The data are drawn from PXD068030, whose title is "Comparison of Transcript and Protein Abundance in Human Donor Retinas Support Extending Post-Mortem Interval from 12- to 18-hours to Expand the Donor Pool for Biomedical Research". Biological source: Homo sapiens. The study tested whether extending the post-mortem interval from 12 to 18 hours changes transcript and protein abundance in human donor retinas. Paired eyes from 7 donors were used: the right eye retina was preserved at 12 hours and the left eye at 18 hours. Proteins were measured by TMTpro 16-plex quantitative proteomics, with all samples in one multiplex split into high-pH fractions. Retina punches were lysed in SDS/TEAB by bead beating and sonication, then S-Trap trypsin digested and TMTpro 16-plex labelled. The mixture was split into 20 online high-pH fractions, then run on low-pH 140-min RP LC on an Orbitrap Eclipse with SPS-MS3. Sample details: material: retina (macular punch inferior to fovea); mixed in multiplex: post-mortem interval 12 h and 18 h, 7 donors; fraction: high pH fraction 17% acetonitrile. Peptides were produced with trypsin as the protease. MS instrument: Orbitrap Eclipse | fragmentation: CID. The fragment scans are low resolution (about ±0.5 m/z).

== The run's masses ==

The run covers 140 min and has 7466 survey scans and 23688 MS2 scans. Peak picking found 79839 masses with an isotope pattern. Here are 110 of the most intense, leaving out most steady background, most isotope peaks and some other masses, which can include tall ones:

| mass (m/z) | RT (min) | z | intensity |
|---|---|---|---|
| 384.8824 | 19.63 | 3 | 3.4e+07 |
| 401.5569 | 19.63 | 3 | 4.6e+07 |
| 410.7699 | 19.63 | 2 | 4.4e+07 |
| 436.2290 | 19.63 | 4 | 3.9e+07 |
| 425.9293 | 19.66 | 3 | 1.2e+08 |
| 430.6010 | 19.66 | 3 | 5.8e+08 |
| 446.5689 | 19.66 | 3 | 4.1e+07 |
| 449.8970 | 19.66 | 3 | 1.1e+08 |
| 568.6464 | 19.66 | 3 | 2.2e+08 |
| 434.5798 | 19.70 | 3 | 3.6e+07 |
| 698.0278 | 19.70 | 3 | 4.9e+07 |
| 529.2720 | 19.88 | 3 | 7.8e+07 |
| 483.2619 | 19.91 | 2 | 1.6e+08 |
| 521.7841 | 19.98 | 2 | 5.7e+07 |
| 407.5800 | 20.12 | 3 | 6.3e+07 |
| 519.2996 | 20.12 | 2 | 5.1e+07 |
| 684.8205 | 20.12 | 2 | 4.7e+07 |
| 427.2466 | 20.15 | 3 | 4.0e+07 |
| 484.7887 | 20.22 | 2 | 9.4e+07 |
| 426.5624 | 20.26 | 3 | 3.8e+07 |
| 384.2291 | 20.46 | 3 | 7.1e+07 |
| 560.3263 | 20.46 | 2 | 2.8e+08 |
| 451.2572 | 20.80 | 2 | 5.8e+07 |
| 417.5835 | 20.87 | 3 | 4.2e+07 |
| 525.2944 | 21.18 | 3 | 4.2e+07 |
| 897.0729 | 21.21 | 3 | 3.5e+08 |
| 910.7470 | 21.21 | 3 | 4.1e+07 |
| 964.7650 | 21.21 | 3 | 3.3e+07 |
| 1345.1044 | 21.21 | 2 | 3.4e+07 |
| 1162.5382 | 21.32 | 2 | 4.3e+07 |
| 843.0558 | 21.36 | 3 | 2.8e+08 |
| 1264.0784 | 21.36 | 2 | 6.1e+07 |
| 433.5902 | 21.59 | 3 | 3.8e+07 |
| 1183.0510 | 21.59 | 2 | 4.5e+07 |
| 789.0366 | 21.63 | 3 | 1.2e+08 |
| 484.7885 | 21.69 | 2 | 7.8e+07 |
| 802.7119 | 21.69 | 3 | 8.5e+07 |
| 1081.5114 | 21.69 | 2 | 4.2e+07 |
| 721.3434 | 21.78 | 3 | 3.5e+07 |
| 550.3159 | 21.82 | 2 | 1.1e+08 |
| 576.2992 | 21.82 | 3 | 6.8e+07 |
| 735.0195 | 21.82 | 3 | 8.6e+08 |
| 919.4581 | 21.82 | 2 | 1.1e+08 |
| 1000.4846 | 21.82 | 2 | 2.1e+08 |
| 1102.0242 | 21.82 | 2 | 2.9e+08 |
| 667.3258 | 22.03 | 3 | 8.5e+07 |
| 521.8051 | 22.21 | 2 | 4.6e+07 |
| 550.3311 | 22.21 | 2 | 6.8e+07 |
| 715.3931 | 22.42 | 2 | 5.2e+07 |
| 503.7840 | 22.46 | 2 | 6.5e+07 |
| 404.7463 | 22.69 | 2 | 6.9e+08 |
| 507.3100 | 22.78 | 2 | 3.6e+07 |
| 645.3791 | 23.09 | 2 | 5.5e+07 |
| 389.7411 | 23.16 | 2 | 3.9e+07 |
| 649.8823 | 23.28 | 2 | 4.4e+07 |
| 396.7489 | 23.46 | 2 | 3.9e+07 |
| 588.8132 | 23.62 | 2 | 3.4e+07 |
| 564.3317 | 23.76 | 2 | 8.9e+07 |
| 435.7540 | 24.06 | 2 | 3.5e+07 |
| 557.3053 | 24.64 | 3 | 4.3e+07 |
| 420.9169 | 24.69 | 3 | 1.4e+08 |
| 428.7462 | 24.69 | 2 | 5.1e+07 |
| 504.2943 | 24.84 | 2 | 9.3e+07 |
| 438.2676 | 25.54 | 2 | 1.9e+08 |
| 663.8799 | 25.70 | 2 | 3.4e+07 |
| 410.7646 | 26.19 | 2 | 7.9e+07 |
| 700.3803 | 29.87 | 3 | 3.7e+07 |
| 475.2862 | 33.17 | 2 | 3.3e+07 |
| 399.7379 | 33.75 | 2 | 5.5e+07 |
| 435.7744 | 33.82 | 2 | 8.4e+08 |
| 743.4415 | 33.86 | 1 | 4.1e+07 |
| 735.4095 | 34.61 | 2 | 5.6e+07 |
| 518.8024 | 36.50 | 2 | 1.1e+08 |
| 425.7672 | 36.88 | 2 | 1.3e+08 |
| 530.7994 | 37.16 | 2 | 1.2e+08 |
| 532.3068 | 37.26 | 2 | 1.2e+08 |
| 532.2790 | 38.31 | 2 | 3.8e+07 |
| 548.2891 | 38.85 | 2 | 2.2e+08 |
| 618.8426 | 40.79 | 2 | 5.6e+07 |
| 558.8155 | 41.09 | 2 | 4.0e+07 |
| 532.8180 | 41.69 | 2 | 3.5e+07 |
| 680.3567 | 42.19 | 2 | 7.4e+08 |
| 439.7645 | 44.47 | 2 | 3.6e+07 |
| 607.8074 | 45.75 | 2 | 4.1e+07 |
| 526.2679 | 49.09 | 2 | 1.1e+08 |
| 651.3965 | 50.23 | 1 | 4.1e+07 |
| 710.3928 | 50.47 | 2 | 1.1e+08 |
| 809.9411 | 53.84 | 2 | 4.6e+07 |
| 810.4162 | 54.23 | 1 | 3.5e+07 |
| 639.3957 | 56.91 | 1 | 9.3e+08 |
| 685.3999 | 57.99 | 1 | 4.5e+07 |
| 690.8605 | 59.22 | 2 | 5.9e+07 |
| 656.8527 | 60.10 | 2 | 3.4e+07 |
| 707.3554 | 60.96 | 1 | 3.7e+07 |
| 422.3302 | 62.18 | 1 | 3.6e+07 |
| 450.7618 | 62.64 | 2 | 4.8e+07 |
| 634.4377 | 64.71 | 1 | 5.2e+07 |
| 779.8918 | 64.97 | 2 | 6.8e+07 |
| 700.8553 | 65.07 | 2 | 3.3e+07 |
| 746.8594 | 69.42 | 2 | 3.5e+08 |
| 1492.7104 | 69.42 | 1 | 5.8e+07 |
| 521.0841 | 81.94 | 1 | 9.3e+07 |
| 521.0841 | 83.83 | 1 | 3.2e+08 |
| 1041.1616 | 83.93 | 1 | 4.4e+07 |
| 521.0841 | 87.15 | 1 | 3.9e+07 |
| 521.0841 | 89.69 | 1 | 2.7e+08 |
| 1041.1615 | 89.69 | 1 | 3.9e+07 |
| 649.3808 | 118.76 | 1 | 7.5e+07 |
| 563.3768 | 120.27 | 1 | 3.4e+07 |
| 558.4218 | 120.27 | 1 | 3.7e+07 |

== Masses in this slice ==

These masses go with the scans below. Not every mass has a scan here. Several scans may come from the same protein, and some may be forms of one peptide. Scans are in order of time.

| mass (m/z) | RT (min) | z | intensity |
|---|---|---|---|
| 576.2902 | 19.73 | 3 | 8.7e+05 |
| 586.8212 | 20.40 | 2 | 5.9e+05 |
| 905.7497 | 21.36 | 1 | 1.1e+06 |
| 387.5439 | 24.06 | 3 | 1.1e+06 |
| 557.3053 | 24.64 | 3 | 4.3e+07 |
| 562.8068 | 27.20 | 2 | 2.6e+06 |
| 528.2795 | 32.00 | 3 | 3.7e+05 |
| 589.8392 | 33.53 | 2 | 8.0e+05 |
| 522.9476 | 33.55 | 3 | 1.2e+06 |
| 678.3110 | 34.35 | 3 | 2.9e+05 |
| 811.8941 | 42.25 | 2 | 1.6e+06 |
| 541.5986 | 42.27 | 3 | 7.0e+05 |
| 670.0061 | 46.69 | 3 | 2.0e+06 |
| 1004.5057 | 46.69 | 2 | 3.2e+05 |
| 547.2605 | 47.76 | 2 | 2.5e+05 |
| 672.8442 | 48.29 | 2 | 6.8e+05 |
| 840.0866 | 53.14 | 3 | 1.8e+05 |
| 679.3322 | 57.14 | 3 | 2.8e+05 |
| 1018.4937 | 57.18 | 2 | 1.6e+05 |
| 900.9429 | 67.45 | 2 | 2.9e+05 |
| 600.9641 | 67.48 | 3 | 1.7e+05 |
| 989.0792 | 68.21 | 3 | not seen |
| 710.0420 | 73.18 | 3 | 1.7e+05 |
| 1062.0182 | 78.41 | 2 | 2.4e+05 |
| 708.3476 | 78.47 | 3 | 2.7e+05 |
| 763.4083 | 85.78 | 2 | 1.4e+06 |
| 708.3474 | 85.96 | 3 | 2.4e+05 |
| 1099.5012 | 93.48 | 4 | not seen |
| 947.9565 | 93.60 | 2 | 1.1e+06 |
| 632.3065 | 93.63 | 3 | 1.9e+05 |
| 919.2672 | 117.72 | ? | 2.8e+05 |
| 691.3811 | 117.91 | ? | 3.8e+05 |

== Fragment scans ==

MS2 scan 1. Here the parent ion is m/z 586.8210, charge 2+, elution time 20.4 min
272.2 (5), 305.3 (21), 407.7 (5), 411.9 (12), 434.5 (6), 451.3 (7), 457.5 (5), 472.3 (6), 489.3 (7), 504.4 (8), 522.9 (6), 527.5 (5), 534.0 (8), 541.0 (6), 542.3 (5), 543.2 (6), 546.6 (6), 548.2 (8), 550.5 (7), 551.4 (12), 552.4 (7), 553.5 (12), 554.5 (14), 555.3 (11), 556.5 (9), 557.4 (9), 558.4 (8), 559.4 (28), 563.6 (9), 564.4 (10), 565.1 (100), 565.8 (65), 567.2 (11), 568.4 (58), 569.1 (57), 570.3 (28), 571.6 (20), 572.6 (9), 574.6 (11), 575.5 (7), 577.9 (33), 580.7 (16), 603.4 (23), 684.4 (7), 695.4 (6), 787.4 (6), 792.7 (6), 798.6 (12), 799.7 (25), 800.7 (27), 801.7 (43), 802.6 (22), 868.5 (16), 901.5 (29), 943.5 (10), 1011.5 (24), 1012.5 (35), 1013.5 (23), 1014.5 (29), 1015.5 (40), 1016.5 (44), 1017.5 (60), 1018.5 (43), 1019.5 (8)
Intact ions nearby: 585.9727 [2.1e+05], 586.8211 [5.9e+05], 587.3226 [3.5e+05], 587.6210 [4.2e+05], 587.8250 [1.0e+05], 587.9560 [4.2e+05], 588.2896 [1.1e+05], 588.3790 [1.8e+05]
Peak labels: 272.2 is y2 | 489.3 is b2 | 577.9 is parent-H2O++ | 603.4 is b3 | 684.4 is y6 | 787.4 is b5 | 901.5 is b6
Best match: [TMTpro]-PSNPSNPR 55%
Protein: Peptidyl-prolyl cis-trans isomerase D (PPID, Q08752), if the peptide is right

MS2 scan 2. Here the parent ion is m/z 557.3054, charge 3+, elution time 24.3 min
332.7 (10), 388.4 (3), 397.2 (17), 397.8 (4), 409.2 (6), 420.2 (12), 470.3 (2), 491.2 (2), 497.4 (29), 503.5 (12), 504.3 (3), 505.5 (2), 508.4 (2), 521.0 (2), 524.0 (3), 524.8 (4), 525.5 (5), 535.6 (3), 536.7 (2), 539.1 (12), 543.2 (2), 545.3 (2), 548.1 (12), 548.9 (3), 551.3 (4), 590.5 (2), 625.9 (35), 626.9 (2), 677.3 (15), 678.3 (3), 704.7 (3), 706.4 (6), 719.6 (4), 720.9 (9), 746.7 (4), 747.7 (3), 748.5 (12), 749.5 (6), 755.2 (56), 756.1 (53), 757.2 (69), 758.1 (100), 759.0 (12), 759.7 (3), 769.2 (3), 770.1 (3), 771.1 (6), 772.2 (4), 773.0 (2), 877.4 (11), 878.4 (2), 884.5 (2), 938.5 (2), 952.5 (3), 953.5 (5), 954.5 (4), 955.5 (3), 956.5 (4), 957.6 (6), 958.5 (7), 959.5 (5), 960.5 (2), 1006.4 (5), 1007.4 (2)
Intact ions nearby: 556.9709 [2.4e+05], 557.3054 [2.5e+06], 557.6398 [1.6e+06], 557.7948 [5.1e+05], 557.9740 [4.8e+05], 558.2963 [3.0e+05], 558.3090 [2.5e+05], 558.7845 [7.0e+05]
Peak labels: 332.7 is y3++ | 397.2 is y4++ | 420.2 is b1 | 491.2 is b2 | 497.4 is y6++ | 625.9 is y9++ | 677.3 is b4 | 678.3 is b4 M+1 | 748.5 is b9++ | 877.4 is b6 | 878.4 is b6 M+1 | 1006.4 is b7 | 1007.4 is b7 M+1
Best match: [TMTpro]-DAGEAEEGK[TMTpro]R 99%
Protein: S-arrestin (SAG, P10523)

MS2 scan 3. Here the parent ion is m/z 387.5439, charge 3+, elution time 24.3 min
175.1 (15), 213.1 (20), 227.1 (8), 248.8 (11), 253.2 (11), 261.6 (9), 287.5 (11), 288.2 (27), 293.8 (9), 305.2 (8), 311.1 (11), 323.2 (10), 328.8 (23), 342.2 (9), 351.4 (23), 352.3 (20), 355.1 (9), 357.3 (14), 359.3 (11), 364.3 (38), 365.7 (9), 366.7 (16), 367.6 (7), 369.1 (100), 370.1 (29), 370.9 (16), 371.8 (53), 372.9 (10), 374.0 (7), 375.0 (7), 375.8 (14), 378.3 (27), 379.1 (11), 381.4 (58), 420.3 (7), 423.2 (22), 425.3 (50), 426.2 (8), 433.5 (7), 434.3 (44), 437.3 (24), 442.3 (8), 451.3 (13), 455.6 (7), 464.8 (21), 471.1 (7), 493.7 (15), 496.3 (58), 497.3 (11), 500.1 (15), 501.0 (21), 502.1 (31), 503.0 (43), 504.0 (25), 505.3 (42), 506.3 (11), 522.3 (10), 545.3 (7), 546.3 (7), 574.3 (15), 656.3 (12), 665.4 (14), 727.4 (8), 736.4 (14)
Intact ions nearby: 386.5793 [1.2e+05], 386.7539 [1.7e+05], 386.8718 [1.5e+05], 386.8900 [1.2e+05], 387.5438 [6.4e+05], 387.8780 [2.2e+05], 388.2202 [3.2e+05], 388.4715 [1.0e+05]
Peak labels: 175.1 is y1 | 248.8 is y4++ | 288.2 is y2 | 328.8 is y5++ | 364.3 is y6++ | 369.1 is b4++ | 425.3 is y3 | 426.2 is y3 M+1 | 434.3 is b1 | 437.3 is b5++ | 496.3 is y4 | 497.3 is y4 M+1 | 505.3 is b2 | 506.3 is b2 M+1 | 656.3 is y5 | 665.4 is b3 | 727.4 is y6 | 736.4 is b4
Best match: [TMTpro]-EAC[Carbamidomethyl]AHLR 99%
Protein: Chronophin (PDXP, Q96GD0)

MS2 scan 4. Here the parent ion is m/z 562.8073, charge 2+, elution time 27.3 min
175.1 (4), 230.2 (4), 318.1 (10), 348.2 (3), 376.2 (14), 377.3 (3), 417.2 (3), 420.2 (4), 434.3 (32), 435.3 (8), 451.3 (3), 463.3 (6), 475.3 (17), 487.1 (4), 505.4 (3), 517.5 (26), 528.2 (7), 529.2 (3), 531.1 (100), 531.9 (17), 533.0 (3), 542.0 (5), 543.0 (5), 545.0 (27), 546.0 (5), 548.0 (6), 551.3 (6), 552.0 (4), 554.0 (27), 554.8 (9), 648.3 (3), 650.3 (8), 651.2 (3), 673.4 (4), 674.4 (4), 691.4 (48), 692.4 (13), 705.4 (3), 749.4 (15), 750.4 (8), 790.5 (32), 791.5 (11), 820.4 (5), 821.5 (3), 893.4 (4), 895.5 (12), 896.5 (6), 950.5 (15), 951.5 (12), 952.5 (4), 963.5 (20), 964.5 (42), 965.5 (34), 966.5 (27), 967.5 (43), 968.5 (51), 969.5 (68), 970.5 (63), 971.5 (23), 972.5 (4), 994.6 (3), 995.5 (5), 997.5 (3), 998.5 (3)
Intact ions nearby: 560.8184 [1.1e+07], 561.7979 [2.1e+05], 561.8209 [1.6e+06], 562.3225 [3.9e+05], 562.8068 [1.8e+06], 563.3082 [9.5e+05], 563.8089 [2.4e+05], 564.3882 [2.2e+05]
Peak labels: 175.1 is y1 | 318.1 is y2-NH3 | 348.2 is a1 | 376.2 is b1 | 377.3 is b1 M+1 | 417.2 is y3-NH3 | 434.3 is y3 | 435.3 is y3 M+1 | 475.3 is b2 | 554.0 is parent-H2O++ | 650.3 is y5 | 651.2 is y5 M+1 | 673.4 is b4-H2O | 691.4 is b4 | 692.4 is b4 M+1 | 749.4 is y6 | 750.4 is y6 M+1 | 790.5 is b5 | 791.5 is b5 M+1 | 950.5 is b6
Best match: [TMTpro]-AVSEVC[Carbamidomethyl]R 95%
Protein: RNA-binding protein RO60 (RO60, P10155)

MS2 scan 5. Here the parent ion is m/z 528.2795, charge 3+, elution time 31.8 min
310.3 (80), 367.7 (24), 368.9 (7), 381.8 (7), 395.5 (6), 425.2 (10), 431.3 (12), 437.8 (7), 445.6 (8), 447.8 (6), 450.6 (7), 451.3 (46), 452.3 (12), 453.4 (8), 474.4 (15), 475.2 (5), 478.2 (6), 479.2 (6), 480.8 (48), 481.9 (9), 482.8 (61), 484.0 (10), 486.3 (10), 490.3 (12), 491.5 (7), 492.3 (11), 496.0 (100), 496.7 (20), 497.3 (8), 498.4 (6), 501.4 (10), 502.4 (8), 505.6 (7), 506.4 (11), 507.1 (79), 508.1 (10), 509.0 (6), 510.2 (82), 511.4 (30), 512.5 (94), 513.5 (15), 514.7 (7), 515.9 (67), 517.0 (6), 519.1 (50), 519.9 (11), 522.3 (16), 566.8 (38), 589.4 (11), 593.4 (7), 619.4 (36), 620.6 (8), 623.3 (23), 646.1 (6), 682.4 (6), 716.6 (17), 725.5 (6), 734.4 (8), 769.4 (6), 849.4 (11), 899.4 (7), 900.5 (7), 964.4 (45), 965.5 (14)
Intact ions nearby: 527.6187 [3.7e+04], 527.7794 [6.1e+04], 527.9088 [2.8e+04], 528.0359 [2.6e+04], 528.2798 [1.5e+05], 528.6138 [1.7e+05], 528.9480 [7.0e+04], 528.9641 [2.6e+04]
Peak labels: 310.3 is y3++ | 367.7 is y4++ | 425.2 is b7++ | 451.3 is y1 | 452.3 is y1 M+1 | 480.8 is y6++ | 482.8 is b8++ | 522.3 is y2 | 566.8 is b10++ | 593.4 is y8++ | 619.4 is y3 | 623.3 is b5 | 734.4 is y4 | 849.4 is b7 | 964.4 is b8 | 965.5 is b8 M+1
Best match: LM[Oxidation]HPQPEDPAK[TMTpro] 90% or LMHP[Oxidation]QPEDPAK[TMTpro] 5%
Protein: S-arrestin (SAG, P10523)

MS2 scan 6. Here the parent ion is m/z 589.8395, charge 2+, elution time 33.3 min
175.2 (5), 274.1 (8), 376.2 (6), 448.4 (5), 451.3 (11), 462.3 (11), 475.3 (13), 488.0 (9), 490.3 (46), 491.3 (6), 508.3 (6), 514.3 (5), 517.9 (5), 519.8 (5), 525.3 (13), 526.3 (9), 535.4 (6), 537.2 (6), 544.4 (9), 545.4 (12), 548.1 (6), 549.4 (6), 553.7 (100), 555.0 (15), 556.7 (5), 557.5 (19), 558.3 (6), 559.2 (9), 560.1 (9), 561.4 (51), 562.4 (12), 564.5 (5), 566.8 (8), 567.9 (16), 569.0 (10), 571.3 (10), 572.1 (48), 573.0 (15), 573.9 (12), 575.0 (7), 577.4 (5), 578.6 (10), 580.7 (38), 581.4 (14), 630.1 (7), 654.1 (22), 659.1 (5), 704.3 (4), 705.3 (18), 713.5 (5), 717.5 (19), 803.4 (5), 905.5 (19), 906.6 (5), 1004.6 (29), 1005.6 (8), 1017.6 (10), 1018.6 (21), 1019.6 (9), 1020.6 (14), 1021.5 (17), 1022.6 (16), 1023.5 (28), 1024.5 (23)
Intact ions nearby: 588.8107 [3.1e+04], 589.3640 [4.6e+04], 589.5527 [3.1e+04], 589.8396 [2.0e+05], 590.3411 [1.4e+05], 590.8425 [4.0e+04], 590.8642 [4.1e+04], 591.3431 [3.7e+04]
Peak labels: 175.2 is y1 | 376.2 is b1 | 462.3 is y4 | 475.3 is b2 | 580.7 is parent-H2O++ | 704.3 is y6 | 717.5 is b4 | 803.4 is y7 | 1004.6 is b7 | 1005.6 is b7 M+1
Best match: [TMTpro]-AVIETADR 90%
Protein: Peptidyl-prolyl cis-trans isomerase D (PPID, Q08752)

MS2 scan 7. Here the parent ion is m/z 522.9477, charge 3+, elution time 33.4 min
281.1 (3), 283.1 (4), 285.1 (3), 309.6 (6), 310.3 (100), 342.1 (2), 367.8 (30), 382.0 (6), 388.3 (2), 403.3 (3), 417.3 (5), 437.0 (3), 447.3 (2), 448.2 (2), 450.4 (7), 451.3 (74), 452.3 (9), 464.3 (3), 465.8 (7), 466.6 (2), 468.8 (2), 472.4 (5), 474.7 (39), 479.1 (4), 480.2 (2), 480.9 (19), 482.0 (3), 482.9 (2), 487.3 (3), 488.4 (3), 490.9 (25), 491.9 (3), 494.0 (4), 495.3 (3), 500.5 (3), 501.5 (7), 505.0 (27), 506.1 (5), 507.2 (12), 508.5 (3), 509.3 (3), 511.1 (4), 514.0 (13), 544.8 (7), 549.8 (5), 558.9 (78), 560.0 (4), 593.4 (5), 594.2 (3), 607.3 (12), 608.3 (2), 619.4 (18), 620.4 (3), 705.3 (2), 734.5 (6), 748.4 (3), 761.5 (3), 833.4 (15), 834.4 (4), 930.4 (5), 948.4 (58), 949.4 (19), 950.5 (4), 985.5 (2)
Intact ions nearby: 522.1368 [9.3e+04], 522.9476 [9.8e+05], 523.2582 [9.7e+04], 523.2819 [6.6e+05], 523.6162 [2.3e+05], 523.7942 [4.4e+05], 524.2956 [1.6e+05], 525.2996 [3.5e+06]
Compared with scan 5, this peptide measures about 16.00 Da lighter. Recurring here: that scan's y1, y3, y3++, y4, y4++, y6++ and y8++. Shifted by that mass, divided by the ion's charge: scan 5's b5 to 607.3, b7 to 833.4, b7++ to 417.3, b8 to 948.4, b8++ to 474.7.
Peak labels: 310.3 is y3++ | 367.8 is y4++ | 417.3 is b7++ | 451.3 is y1 | 452.3 is y1 M+1 | 474.7 is b8++ | 480.9 is y6++ | 544.8 is y7++ | 558.9 is b10++ | 593.4 is y8++ | 607.3 is b5 | 608.3 is b5 M+1 | 619.4 is y3 | 620.4 is y3 M+1 | 734.5 is y4 | 833.4 is b7 | 834.4 is b7 M+1 | 930.4 is b8-H2O | 948.4 is b8 | 949.4 is b8 M+1
Best match: LMHPQPEDPAK[TMTpro] 99%
Protein: S-arrestin (SAG, P10523)

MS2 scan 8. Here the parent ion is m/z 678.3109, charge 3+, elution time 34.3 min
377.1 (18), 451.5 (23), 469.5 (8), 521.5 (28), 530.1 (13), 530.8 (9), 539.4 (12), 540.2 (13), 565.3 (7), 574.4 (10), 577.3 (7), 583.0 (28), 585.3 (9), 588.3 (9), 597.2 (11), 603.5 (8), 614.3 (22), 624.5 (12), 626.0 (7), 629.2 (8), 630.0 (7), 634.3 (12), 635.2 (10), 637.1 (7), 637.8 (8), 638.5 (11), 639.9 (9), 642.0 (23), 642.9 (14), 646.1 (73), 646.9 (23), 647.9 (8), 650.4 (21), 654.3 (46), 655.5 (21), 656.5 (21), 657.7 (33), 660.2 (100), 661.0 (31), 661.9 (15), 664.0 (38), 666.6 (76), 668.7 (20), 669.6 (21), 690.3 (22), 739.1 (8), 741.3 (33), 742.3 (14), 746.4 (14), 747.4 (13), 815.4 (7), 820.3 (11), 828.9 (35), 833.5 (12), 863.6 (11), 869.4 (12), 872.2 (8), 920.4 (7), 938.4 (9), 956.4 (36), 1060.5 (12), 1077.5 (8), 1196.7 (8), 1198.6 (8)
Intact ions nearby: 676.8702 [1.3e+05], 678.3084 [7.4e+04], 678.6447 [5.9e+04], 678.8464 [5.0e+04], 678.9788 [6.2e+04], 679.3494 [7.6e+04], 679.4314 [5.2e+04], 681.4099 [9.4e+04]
Peak labels: 377.1 is y3 | 539.4 is b6++ | 540.2 is y4 | 565.3 is b2-H2O | 583.0 is b7++ | 597.2 is y5 | 637.8 is b8-H2O++ | 654.3 is y6 | 655.5 is y6 M+1 | 690.3 is b9++ | 741.3 is y7 | 742.3 is y7 M+1 | 746.4 is b3 | 815.4 is b4-H2O | 828.9 is b12++ | 833.5 is b4 | 863.6 is b13-H2O++ | 869.4 is y8 | 920.4 is b5 | 938.4 is y9-H2O | 956.4 is y9 | 1077.5 is b6
Best match: [TMTpro]-DYYSSR[Deamidated]SQSGGYSDR 90%
Protein: Cold-inducible RNA-binding protein (CIRBP, Q14011)

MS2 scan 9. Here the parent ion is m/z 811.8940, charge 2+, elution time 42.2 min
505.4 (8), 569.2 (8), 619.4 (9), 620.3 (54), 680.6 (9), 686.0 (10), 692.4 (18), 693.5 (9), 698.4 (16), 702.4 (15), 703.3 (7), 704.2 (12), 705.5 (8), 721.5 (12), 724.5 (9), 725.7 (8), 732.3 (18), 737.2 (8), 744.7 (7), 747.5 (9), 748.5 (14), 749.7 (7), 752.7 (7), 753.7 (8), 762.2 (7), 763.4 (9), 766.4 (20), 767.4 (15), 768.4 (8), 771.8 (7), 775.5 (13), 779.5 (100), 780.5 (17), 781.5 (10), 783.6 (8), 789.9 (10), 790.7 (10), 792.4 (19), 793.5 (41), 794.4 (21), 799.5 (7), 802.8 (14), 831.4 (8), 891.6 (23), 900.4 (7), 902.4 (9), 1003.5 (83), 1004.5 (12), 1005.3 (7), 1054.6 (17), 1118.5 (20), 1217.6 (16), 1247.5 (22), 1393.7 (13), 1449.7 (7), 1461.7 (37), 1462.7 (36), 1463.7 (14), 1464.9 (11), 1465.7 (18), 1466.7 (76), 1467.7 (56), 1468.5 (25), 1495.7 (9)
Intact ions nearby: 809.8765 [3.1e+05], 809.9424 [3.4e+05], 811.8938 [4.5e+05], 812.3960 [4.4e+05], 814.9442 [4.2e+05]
Peak labels: 505.4 is b2 | 569.2 is y4 | 620.3 is b3 | 721.5 is b4 | 732.3 is y5 | 792.4 is b5 | 802.8 is parent-H2O++ | 831.4 is y6 | 891.6 is b6 | 902.4 is y7 | 1003.5 is y8 | 1004.5 is y8 M+1 | 1054.6 is b7 | 1118.5 is y9 | 1217.6 is b8 | 1247.5 is y10
Best match: [TMTpro]-AEDTAVYYC[Carbamidomethyl]AR 99%
Protein: Immunoglobulin heavy variable 7-4-1 (IGHV7-4-1, A0A0J9YVY3) (or a close relative)

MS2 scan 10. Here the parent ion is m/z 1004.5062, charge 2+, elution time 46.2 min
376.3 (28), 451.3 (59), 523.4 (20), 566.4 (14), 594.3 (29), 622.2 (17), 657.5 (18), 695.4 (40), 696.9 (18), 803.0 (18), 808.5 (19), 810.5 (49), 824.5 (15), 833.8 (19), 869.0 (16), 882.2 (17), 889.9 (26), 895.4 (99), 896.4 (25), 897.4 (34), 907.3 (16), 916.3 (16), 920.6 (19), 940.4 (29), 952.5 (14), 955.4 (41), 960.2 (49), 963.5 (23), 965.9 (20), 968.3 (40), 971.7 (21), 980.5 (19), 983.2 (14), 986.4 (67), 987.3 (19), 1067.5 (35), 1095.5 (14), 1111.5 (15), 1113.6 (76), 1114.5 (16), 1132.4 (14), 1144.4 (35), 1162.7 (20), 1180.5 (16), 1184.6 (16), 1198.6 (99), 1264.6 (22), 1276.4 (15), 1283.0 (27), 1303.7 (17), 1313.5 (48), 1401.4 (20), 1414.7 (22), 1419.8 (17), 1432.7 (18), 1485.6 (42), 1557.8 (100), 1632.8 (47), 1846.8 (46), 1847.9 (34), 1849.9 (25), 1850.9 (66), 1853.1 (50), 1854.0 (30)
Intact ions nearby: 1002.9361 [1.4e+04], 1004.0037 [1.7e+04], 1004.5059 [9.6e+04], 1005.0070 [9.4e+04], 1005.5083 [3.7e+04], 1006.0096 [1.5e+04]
Peak labels: 376.3 is b1 | 451.3 is y1 | 523.4 is b2 | 566.4 is y2 or a3 | 594.3 is b3 | 657.5 is y9++ | 695.4 is y3 or b4 | 810.5 is b5 | 824.5 is y4 | 895.4 is y5 | 896.4 is y5 M+1 | 897.4 is b6 | 980.5 is b7-H2O | 1095.5 is b8-H2O | 1111.5 is y7 | 1113.6 is b8 | 1114.5 is b8 M+1 | 1184.6 is b9 | 1198.6 is y8 | 1313.5 is y9 | 1414.7 is y10 | 1485.6 is y11 | 1557.8 is b12 | 1632.8 is y12
Best match: [TMTpro]-AFATDSTDAEEDK[TMTpro] 99%
Protein: S-arrestin (SAG, P10523)

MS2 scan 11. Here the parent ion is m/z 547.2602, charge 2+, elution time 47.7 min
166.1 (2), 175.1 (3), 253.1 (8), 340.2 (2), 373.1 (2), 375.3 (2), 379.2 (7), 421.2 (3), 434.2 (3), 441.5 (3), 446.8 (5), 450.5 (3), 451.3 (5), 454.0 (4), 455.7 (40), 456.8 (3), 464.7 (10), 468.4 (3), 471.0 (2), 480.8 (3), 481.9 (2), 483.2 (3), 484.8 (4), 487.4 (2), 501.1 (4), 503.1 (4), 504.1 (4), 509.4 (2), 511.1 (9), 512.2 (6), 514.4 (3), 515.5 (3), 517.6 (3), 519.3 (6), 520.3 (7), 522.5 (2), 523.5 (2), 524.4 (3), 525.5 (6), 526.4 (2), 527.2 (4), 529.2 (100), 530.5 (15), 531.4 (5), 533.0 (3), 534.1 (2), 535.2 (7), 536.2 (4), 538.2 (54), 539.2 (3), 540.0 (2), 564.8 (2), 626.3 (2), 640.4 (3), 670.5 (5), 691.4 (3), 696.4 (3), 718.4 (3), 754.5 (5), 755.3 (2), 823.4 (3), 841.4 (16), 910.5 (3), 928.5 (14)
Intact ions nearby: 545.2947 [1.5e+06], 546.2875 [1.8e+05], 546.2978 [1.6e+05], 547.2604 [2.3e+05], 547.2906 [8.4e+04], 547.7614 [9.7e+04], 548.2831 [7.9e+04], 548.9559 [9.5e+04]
Peak labels: 166.1 is y1 | 253.1 is y2 | 340.2 is y3 | 379.2 is y4-H2O | 468.4 is b1 | 538.2 is parent-H2O++ | 626.3 is y7 | 640.4 is b3 | 754.5 is b5 | 755.3 is b5 M+1 | 823.4 is b6-H2O | 841.4 is b6 | 910.5 is b7-H2O | 928.5 is b7
Best match: [TMTpro]-YGDGGSSF 99%
Protein: Heterogeneous nuclear ribonucleoprotein H2 (HNRNPH2, P55795)

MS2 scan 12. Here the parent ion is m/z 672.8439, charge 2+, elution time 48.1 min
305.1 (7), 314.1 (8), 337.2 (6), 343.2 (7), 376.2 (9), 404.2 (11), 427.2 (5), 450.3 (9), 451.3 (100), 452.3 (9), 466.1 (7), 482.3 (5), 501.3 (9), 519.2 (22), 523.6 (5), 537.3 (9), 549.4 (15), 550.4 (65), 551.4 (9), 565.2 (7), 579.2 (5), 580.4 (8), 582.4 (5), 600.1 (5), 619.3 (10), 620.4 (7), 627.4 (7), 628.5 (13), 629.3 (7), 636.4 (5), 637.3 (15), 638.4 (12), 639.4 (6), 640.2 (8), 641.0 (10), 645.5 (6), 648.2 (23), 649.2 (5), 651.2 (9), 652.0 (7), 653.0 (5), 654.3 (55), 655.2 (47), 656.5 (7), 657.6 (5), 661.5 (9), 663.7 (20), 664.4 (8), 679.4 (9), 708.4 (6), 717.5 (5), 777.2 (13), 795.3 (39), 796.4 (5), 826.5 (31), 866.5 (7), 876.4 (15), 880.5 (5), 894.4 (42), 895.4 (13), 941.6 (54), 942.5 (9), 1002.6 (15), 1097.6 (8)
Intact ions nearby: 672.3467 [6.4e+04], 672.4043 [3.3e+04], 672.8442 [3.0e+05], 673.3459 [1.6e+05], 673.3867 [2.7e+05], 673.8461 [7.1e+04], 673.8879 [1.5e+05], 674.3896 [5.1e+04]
Peak labels: 305.1 is b3 | 376.2 is a4 | 404.2 is b4 | 451.3 is y1 | 452.3 is y1 M+1 | 501.3 is b5-H2O | 519.2 is b5 | 549.4 is y7++ | 550.4 is y2 | 551.4 is y2 M+1 | 648.2 is b6-H2O | 649.2 is b6-H2O M+1 | 661.5 is y3-H2O | 663.7 is parent-H2O++ | 679.4 is y3 | 777.2 is b7-H2O | 795.3 is b7 | 796.4 is b7 M+1 | 826.5 is y4 | 876.4 is b8-H2O | 894.4 is b8 | 895.4 is b8 M+1 | 941.6 is y5 | 942.5 is y5 M+1 | 1097.6 is y7
Best match: SC[Carbamidomethyl]GVDFEVK[TMTpro] 99%
Protein: S-arrestin (SAG, P10523)

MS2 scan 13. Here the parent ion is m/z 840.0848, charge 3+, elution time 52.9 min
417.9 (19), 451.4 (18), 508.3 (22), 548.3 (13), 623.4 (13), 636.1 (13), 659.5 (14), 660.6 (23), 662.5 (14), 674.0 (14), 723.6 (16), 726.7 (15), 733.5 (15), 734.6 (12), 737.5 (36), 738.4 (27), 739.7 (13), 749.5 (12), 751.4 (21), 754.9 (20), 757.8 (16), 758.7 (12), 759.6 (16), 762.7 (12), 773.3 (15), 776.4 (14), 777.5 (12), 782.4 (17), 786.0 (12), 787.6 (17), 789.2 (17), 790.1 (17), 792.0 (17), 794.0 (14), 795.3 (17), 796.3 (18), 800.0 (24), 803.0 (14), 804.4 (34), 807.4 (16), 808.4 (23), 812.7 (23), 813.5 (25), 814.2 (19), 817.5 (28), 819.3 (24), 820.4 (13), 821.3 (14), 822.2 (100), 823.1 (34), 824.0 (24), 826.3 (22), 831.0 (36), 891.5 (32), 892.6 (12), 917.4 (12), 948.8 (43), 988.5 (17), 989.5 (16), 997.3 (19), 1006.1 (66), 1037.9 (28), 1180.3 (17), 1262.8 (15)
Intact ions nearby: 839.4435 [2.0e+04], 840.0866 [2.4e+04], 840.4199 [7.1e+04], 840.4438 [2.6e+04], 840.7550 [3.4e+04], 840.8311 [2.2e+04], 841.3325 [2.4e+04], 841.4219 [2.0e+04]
Peak labels: 417.9 is b4++ | 451.4 is y1 | 508.3 is y2 | 623.4 is y3 | 636.1 is y8++ | 737.5 is y4 | 754.9 is b10++ | 891.5 is b12++ | 948.8 is b13++ | 1006.1 is b14++
Best match: [TMTpro]-EREDEIATMEC[Carbamidomethyl]INN[Deamidated]GK[TMTpro] 40%
Protein: 4-trimethylaminobutyraldehyde dehydrogenase (ALDH9A1, P49189), if the peptide is right

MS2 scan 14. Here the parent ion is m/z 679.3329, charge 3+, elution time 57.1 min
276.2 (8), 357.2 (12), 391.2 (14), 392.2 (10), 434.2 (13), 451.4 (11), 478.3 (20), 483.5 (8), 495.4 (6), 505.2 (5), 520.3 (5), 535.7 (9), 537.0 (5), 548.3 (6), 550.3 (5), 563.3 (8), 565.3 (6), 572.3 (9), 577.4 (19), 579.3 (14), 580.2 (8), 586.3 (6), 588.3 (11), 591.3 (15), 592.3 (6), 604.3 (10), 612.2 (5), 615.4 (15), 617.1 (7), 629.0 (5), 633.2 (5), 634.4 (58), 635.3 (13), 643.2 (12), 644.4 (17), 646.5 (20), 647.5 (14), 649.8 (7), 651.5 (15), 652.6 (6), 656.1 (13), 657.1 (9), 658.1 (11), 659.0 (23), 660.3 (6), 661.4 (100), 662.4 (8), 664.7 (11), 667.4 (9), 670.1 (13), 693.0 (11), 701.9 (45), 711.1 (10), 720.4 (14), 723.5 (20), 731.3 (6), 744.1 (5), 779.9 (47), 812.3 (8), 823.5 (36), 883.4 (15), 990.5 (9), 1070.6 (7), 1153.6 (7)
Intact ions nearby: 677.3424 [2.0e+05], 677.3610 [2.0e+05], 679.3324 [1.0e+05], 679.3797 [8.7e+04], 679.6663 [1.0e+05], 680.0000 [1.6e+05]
Peak labels: 276.2 is y2 | 391.2 is y3 | 478.3 is y4 | 505.2 is b2 | 572.3 is y9-H2O++ | 577.4 is b8++ | 591.3 is y5 | 592.3 is y5 M+1 | 634.4 is b3 | 635.3 is b3 M+1 | 644.4 is y11-H2O++ | 659.0 is b9++ | 693.0 is y12-H2O++ | 701.9 is y12++ | 720.4 is y6 | 723.5 is b10++ | 779.9 is b11++ | 823.5 is b12++ | 883.4 is y7 | 990.5 is b7 | 1153.6 is b8
Best match: [TMTpro]-SIEPGSDYYELSDTR 99%
Protein: Microtubule-associated protein 2 (MAP2, P11137)

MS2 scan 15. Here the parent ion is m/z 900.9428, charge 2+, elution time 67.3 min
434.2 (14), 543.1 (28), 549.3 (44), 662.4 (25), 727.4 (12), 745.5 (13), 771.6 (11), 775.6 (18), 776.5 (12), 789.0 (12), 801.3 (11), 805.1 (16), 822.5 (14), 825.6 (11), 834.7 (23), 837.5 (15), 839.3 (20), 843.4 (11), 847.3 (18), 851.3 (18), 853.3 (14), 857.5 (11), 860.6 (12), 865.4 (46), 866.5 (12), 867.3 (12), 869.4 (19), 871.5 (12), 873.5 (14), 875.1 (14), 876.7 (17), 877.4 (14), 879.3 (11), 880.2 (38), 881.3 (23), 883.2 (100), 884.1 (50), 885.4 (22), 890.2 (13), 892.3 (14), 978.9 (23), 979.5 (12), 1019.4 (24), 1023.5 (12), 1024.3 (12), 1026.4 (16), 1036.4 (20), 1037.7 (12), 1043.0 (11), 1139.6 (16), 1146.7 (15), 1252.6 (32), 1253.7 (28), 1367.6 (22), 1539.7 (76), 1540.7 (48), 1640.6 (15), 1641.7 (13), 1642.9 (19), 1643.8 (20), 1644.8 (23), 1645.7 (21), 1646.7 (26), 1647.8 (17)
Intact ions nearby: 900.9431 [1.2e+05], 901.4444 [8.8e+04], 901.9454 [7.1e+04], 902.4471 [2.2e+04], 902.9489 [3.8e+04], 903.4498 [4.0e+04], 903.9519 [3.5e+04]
Peak labels: 434.2 is b1 | 549.3 is b2 | 662.4 is b3 | 775.6 is b4 | 879.3 is y7-H2O | 1026.4 is y8 | 1139.6 is y9 | 1146.7 is b7 | 1252.6 is y10 | 1253.7 is y10 M+1 | 1367.6 is y11 | 1539.7 is b10 | 1540.7 is b10 M+1
Best match: [TMTpro]-EDILENQFMDSR 99%
Protein: Glutathione S-transferase Mu 2 (GSTM2, P28161)

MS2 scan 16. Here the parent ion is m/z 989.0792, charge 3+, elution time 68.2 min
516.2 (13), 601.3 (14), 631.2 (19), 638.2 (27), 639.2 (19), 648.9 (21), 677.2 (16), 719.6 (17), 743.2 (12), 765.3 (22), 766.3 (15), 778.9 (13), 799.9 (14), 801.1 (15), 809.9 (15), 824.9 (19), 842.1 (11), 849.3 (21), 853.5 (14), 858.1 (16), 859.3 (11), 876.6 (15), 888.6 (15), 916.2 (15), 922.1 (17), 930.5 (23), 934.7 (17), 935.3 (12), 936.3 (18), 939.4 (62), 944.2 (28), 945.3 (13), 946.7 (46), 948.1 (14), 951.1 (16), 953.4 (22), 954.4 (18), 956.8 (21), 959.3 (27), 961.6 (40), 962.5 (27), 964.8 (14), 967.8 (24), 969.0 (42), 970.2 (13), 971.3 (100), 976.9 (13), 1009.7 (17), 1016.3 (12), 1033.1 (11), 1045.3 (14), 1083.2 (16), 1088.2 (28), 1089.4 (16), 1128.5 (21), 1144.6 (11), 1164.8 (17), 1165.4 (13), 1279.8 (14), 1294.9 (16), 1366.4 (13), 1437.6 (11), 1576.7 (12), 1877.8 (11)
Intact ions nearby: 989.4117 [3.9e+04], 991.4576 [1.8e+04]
Peak labels: 638.2 is y6 | 765.3 is y14++ | 801.1 is y7 or b13++ | 858.1 is y8 or b15++ | 930.5 is b7 or b16-H2O++ | 939.4 is b16++ | 961.6 is y17++ | 1083.2 is b19++ | 1088.2 is y10 | 1128.5 is y21++ | 1164.8 is b20++ | 1294.9 is b23++ | 1437.6 is b12 | 1877.8 is b16
Best match: [TMTpro]-GAYGGGYGGYDDYGGYN[Deamidated]DGYGFGSDR 35%
Protein: Heterogeneous nuclear ribonucleoprotein H2 (HNRNPH2, P55795), if the peptide is right

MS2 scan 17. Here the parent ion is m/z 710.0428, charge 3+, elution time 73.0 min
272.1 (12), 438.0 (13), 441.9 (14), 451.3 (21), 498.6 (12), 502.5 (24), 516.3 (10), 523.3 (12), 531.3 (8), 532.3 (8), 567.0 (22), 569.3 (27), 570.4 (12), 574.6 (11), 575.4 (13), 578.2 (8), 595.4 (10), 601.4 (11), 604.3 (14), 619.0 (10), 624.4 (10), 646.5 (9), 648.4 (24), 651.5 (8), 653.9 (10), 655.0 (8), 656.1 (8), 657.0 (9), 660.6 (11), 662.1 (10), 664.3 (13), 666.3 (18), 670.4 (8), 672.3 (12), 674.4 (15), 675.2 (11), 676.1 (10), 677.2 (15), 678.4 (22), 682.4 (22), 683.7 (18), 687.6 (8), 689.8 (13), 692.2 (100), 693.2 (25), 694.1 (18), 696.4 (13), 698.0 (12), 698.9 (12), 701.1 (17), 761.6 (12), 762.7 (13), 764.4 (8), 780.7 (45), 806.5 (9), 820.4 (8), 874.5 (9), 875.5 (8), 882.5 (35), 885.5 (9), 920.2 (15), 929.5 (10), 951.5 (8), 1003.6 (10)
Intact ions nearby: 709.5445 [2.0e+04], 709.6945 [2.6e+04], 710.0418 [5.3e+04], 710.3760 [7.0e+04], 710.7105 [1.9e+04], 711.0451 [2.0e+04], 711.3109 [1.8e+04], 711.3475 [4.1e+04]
Peak labels: 272.1 is y2 | 441.9 is y8++ | 569.3 is y5 | 570.4 is y5 M+1 | 648.4 is b3 | 670.4 is y6 | 761.6 is b4 | 780.7 is b11++ | 874.5 is b5 | 882.5 is y8 | 1003.6 is b6
Best match: [TMTpro]-LTELLEENPDTPEAPR 99%
Protein: Dystonin (DST, Q03001)

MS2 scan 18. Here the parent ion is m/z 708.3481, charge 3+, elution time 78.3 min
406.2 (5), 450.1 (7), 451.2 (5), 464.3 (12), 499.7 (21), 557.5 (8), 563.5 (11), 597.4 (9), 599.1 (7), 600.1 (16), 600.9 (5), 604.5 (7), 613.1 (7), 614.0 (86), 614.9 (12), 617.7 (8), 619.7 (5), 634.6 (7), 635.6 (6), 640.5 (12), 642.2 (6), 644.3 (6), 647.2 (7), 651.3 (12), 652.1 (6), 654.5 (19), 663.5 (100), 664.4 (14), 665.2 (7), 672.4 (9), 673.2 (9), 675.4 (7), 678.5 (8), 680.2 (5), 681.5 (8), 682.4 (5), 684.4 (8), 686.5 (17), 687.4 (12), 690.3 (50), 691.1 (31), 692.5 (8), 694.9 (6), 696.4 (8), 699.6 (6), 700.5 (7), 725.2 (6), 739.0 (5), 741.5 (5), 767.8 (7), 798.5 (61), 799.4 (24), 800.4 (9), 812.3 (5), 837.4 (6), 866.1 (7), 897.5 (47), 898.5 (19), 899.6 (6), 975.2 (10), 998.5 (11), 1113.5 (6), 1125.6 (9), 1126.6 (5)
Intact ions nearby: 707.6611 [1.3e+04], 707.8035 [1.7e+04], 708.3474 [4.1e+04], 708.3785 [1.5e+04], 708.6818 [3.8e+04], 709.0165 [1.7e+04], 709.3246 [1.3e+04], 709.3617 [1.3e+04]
Peak labels: 406.2 is a1 | 464.3 is b5++ | 499.7 is b6++ | 557.5 is b7++ | 563.5 is y9++ | 614.0 is b8++ | 651.3 is y5 | 654.5 is b9-H2O++ | 663.5 is b9++ | 684.4 is b3 | 798.5 is y6 | 799.4 is y6 M+1 | 897.5 is y7 | 898.5 is y7 M+1 | 975.2 is b14++ | 998.5 is b6 | 1113.5 is b7 | 1125.6 is y9 | 1126.6 is y9 M+1
Best match: [TMTpro]-ESYQDAN[Deamidated]LVFEEFAR 98%
Protein: S-arrestin (SAG, P10523)

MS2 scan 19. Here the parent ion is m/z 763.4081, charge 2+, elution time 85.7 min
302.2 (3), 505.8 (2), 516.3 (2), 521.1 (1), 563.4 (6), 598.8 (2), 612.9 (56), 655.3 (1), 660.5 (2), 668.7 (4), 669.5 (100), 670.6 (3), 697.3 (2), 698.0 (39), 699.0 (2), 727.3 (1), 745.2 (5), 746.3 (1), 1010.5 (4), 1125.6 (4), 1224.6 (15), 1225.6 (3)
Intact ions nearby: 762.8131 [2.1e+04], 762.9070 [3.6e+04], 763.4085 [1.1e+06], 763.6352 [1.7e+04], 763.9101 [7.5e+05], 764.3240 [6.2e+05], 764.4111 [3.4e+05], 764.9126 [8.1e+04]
Peak labels: 302.2 is y3 | 516.3 is y5 | 1010.5 is b6 | 1125.6 is b7 | 1224.6 is b8 | 1225.6 is b8 M+1
Best match: [TMTpro]-YGQEDIDVIGL 90%
Protein: S-arrestin (SAG, P10523)

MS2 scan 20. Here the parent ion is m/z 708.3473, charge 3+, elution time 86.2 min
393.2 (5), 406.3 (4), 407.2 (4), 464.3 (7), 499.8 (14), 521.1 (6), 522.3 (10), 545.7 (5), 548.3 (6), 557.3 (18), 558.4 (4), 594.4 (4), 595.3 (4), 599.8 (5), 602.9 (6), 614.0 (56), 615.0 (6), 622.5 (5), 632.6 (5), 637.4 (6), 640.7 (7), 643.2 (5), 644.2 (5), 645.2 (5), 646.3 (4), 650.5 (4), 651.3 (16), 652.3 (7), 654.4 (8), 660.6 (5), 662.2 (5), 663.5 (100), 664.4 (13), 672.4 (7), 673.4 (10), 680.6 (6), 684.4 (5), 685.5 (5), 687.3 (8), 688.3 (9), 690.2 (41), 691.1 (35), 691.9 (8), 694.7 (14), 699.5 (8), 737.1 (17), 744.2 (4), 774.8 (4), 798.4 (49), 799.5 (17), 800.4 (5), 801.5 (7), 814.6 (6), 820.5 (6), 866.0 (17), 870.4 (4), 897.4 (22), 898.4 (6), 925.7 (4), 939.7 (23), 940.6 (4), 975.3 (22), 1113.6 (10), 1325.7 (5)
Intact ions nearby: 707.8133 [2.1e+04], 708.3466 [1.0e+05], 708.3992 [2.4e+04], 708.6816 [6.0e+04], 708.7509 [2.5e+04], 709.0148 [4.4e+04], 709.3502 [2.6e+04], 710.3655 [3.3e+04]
Same precursor as scan 18, but 8 min later. Shared peaks include that scan's b7, b7++, b8++, b9++, b14++, y5, y6 and y7.
Peak labels: 393.2 is y3 | 406.3 is a1 | 499.8 is b6++ | 522.3 is y4 | 548.3 is b7-H2O++ | 557.3 is b7++ | 614.0 is b8++ | 651.3 is y5 | 652.3 is y5 M+1 | 663.5 is b9++ | 684.4 is b3 | 737.1 is b10++ | 798.4 is y6 | 799.5 is y6 M+1 | 801.5 is b11++ | 866.0 is b12++ | 897.4 is y7 | 898.4 is y7 M+1 | 939.7 is b13++ | 975.3 is b14++ | 1113.6 is b7 | 1325.7 is b9
Best match: [TMTpro]-ESYQDAN[Deamidated]LVFEEFAR 80% or [TMTpro]-ESYQ[Deamidated]DANLVFEEFAR 5%
Protein: S-arrestin (SAG, P10523)

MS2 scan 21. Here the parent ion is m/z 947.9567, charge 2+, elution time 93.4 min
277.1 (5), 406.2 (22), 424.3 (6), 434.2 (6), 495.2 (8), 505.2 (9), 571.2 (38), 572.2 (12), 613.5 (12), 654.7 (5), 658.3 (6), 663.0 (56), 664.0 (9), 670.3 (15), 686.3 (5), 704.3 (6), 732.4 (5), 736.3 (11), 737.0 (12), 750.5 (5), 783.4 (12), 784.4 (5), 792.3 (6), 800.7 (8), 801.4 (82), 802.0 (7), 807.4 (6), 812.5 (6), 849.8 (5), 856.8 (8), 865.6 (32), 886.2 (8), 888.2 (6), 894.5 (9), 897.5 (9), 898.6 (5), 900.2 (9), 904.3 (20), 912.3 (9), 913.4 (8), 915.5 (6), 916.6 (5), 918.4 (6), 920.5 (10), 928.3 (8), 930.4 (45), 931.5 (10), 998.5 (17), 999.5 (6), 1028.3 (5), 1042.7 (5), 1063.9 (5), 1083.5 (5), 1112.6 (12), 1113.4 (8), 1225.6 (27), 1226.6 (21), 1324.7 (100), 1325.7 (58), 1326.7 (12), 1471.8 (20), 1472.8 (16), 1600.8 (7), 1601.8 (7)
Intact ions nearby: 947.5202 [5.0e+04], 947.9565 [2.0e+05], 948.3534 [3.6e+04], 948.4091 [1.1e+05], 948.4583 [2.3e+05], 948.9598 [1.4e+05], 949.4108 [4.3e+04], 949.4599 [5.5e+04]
Peak labels: 277.1 is y2-H2O | 406.2 is y3-H2O or a1 | 424.3 is y3 | 434.2 is b1 | 571.2 is y4 | 572.2 is y4 M+1 | 670.3 is y5 | 783.4 is y6 | 812.5 is b4 | 897.5 is y7 | 898.6 is y7 M+1 | 998.5 is b6 | 999.5 is b6 M+1 | 1083.5 is y9 | 1112.6 is b7 | 1113.4 is b7 M+1 | 1225.6 is b8 | 1226.6 is b8 M+1 | 1324.7 is b9 | 1325.7 is b9 M+1 | 1471.8 is b10 | 1472.8 is b10 M+1 | 1600.8 is b11 | 1601.8 is b11 M+1
Best match: [TMTpro]-ESYQDANLVFEEF 99%
Protein: S-arrestin (SAG, P10523)

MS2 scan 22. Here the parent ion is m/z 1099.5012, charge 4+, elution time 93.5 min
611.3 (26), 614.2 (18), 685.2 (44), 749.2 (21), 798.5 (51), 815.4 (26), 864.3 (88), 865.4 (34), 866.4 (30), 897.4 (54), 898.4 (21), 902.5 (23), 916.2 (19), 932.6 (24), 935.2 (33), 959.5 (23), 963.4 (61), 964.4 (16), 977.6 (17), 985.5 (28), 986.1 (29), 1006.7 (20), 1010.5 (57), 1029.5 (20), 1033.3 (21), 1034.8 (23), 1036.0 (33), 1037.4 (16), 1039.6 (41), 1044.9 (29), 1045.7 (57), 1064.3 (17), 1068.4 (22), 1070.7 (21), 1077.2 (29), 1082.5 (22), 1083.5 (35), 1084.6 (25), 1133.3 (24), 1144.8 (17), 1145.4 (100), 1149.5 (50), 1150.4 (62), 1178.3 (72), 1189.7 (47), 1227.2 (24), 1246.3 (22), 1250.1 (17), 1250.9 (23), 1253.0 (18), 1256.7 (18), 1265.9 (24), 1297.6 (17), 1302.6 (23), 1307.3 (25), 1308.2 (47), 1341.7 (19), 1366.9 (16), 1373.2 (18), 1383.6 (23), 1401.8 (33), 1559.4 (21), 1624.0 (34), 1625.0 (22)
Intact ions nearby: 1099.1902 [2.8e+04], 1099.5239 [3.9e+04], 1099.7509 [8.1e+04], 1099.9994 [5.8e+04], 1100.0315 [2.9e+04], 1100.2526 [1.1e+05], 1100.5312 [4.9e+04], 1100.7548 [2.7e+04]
Peak labels: 749.2 is y6 | 864.3 is y7 | 865.4 is y7 M+1 | 935.2 is b10++ | 963.4 is y8 | 964.4 is y8 M+1 | 985.5 is b11++ | 1029.5 is b6 | 1036.0 is b12++ | 1149.5 is y9 | 1150.4 is b14++ | 1373.2 is b18++ | 1624.0 is b23++
Best match: [TMTpro]-TETYDDYK[TMTpro]DETTIDDSIMDADSLWVDTQDDDR 90%
Protein: Microtubule-associated protein 2 (MAP2, P11137)

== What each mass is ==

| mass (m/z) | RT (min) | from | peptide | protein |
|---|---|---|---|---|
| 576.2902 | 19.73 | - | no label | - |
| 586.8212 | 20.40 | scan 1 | [TMTpro]-PSNPSNPR (uncertain) | PPID, if the peptide is right |
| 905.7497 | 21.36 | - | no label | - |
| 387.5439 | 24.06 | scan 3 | [TMTpro]-EAC[Carbamidomethyl]AHLR | PDXP |
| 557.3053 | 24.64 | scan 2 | [TMTpro]-DAGEAEEGK[TMTpro]R | SAG |
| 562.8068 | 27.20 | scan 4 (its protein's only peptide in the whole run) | [TMTpro]-AVSEVC[Carbamidomethyl]R | RO60 (rests on one peptide) |
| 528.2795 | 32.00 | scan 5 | LM[Oxidation]HPQPEDPAK[TMTpro] (site uncertain) | SAG |
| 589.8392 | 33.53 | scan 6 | [TMTpro]-AVIETADR | PPID |
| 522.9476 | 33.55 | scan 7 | LMHPQPEDPAK[TMTpro] | SAG |
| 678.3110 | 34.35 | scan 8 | [TMTpro]-DYYSSR[Deamidated]SQSGGYSDR | CIRBP |
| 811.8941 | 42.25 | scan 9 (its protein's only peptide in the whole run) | [TMTpro]-AEDTAVYYC[Carbamidomethyl]AR | IGHV7-4-1 (or a close relative) (rests on one peptide) |
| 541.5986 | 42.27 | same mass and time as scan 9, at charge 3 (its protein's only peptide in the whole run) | [TMTpro]-AEDTAVYYC[Carbamidomethyl]AR | IGHV7-4-1 (or a close relative) (rests on one peptide) |
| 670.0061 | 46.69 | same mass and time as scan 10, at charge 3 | [TMTpro]-AFATDSTDAEEDK[TMTpro] | SAG |
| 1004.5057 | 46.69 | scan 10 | [TMTpro]-AFATDSTDAEEDK[TMTpro] | SAG |
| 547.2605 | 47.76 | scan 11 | [TMTpro]-YGDGGSSF | HNRNPH2 |
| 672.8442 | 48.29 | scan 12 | SC[Carbamidomethyl]GVDFEVK[TMTpro] | SAG |
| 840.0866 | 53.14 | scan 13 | [TMTpro]-EREDEIATMEC[Carbamidomethyl]INN[Deamidated]GK[TMTpro] (only a guess) | ALDH9A1, if the peptide is right |
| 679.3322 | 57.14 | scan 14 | [TMTpro]-SIEPGSDYYELSDTR | MAP2 |
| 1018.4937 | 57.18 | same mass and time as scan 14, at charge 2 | [TMTpro]-SIEPGSDYYELSDTR | MAP2 |
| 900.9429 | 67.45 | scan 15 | [TMTpro]-EDILENQFMDSR | GSTM2 |
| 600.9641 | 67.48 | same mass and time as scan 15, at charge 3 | [TMTpro]-EDILENQFMDSR | GSTM2 |
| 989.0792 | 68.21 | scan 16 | [TMTpro]-GAYGGGYGGYDDYGGYN[Deamidated]DGYGFGSDR (only a guess) | HNRNPH2, if the peptide is right |
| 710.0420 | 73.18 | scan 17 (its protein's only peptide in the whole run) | [TMTpro]-LTELLEENPDTPEAPR | DST (rests on one peptide) |
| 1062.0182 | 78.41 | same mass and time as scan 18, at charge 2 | [TMTpro]-ESYQDAN[Deamidated]LVFEEFAR | SAG |
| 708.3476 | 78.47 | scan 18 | [TMTpro]-ESYQDAN[Deamidated]LVFEEFAR | SAG |
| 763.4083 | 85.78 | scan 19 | [TMTpro]-YGQEDIDVIGL | SAG |
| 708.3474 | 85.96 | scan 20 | [TMTpro]-ESYQDAN[Deamidated]LVFEEFAR (site uncertain) | SAG |
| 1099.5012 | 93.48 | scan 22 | [TMTpro]-TETYDDYK[TMTpro]DETTIDDSIMDADSLWVDTQDDDR | MAP2 |
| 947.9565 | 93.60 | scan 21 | [TMTpro]-ESYQDANLVFEEF | SAG |
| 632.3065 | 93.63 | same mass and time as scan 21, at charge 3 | [TMTpro]-ESYQDANLVFEEF | SAG |
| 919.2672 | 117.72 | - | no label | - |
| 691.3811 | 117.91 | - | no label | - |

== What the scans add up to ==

- Scans 2, 5, 7, 10, 12, 18, 19, 20 and 21: 7 peptides of S-arrestin (SAG, P10523). These scans cover residues 71-81, 146-167, 359-384 and 389-398 of its 405 residues.
- Scans 14 and 22: 2 peptides of Microtubule-associated protein 2 (MAP2, P11137). These scans cover residues 585-599 and 1366-1397 of its 1827 residues.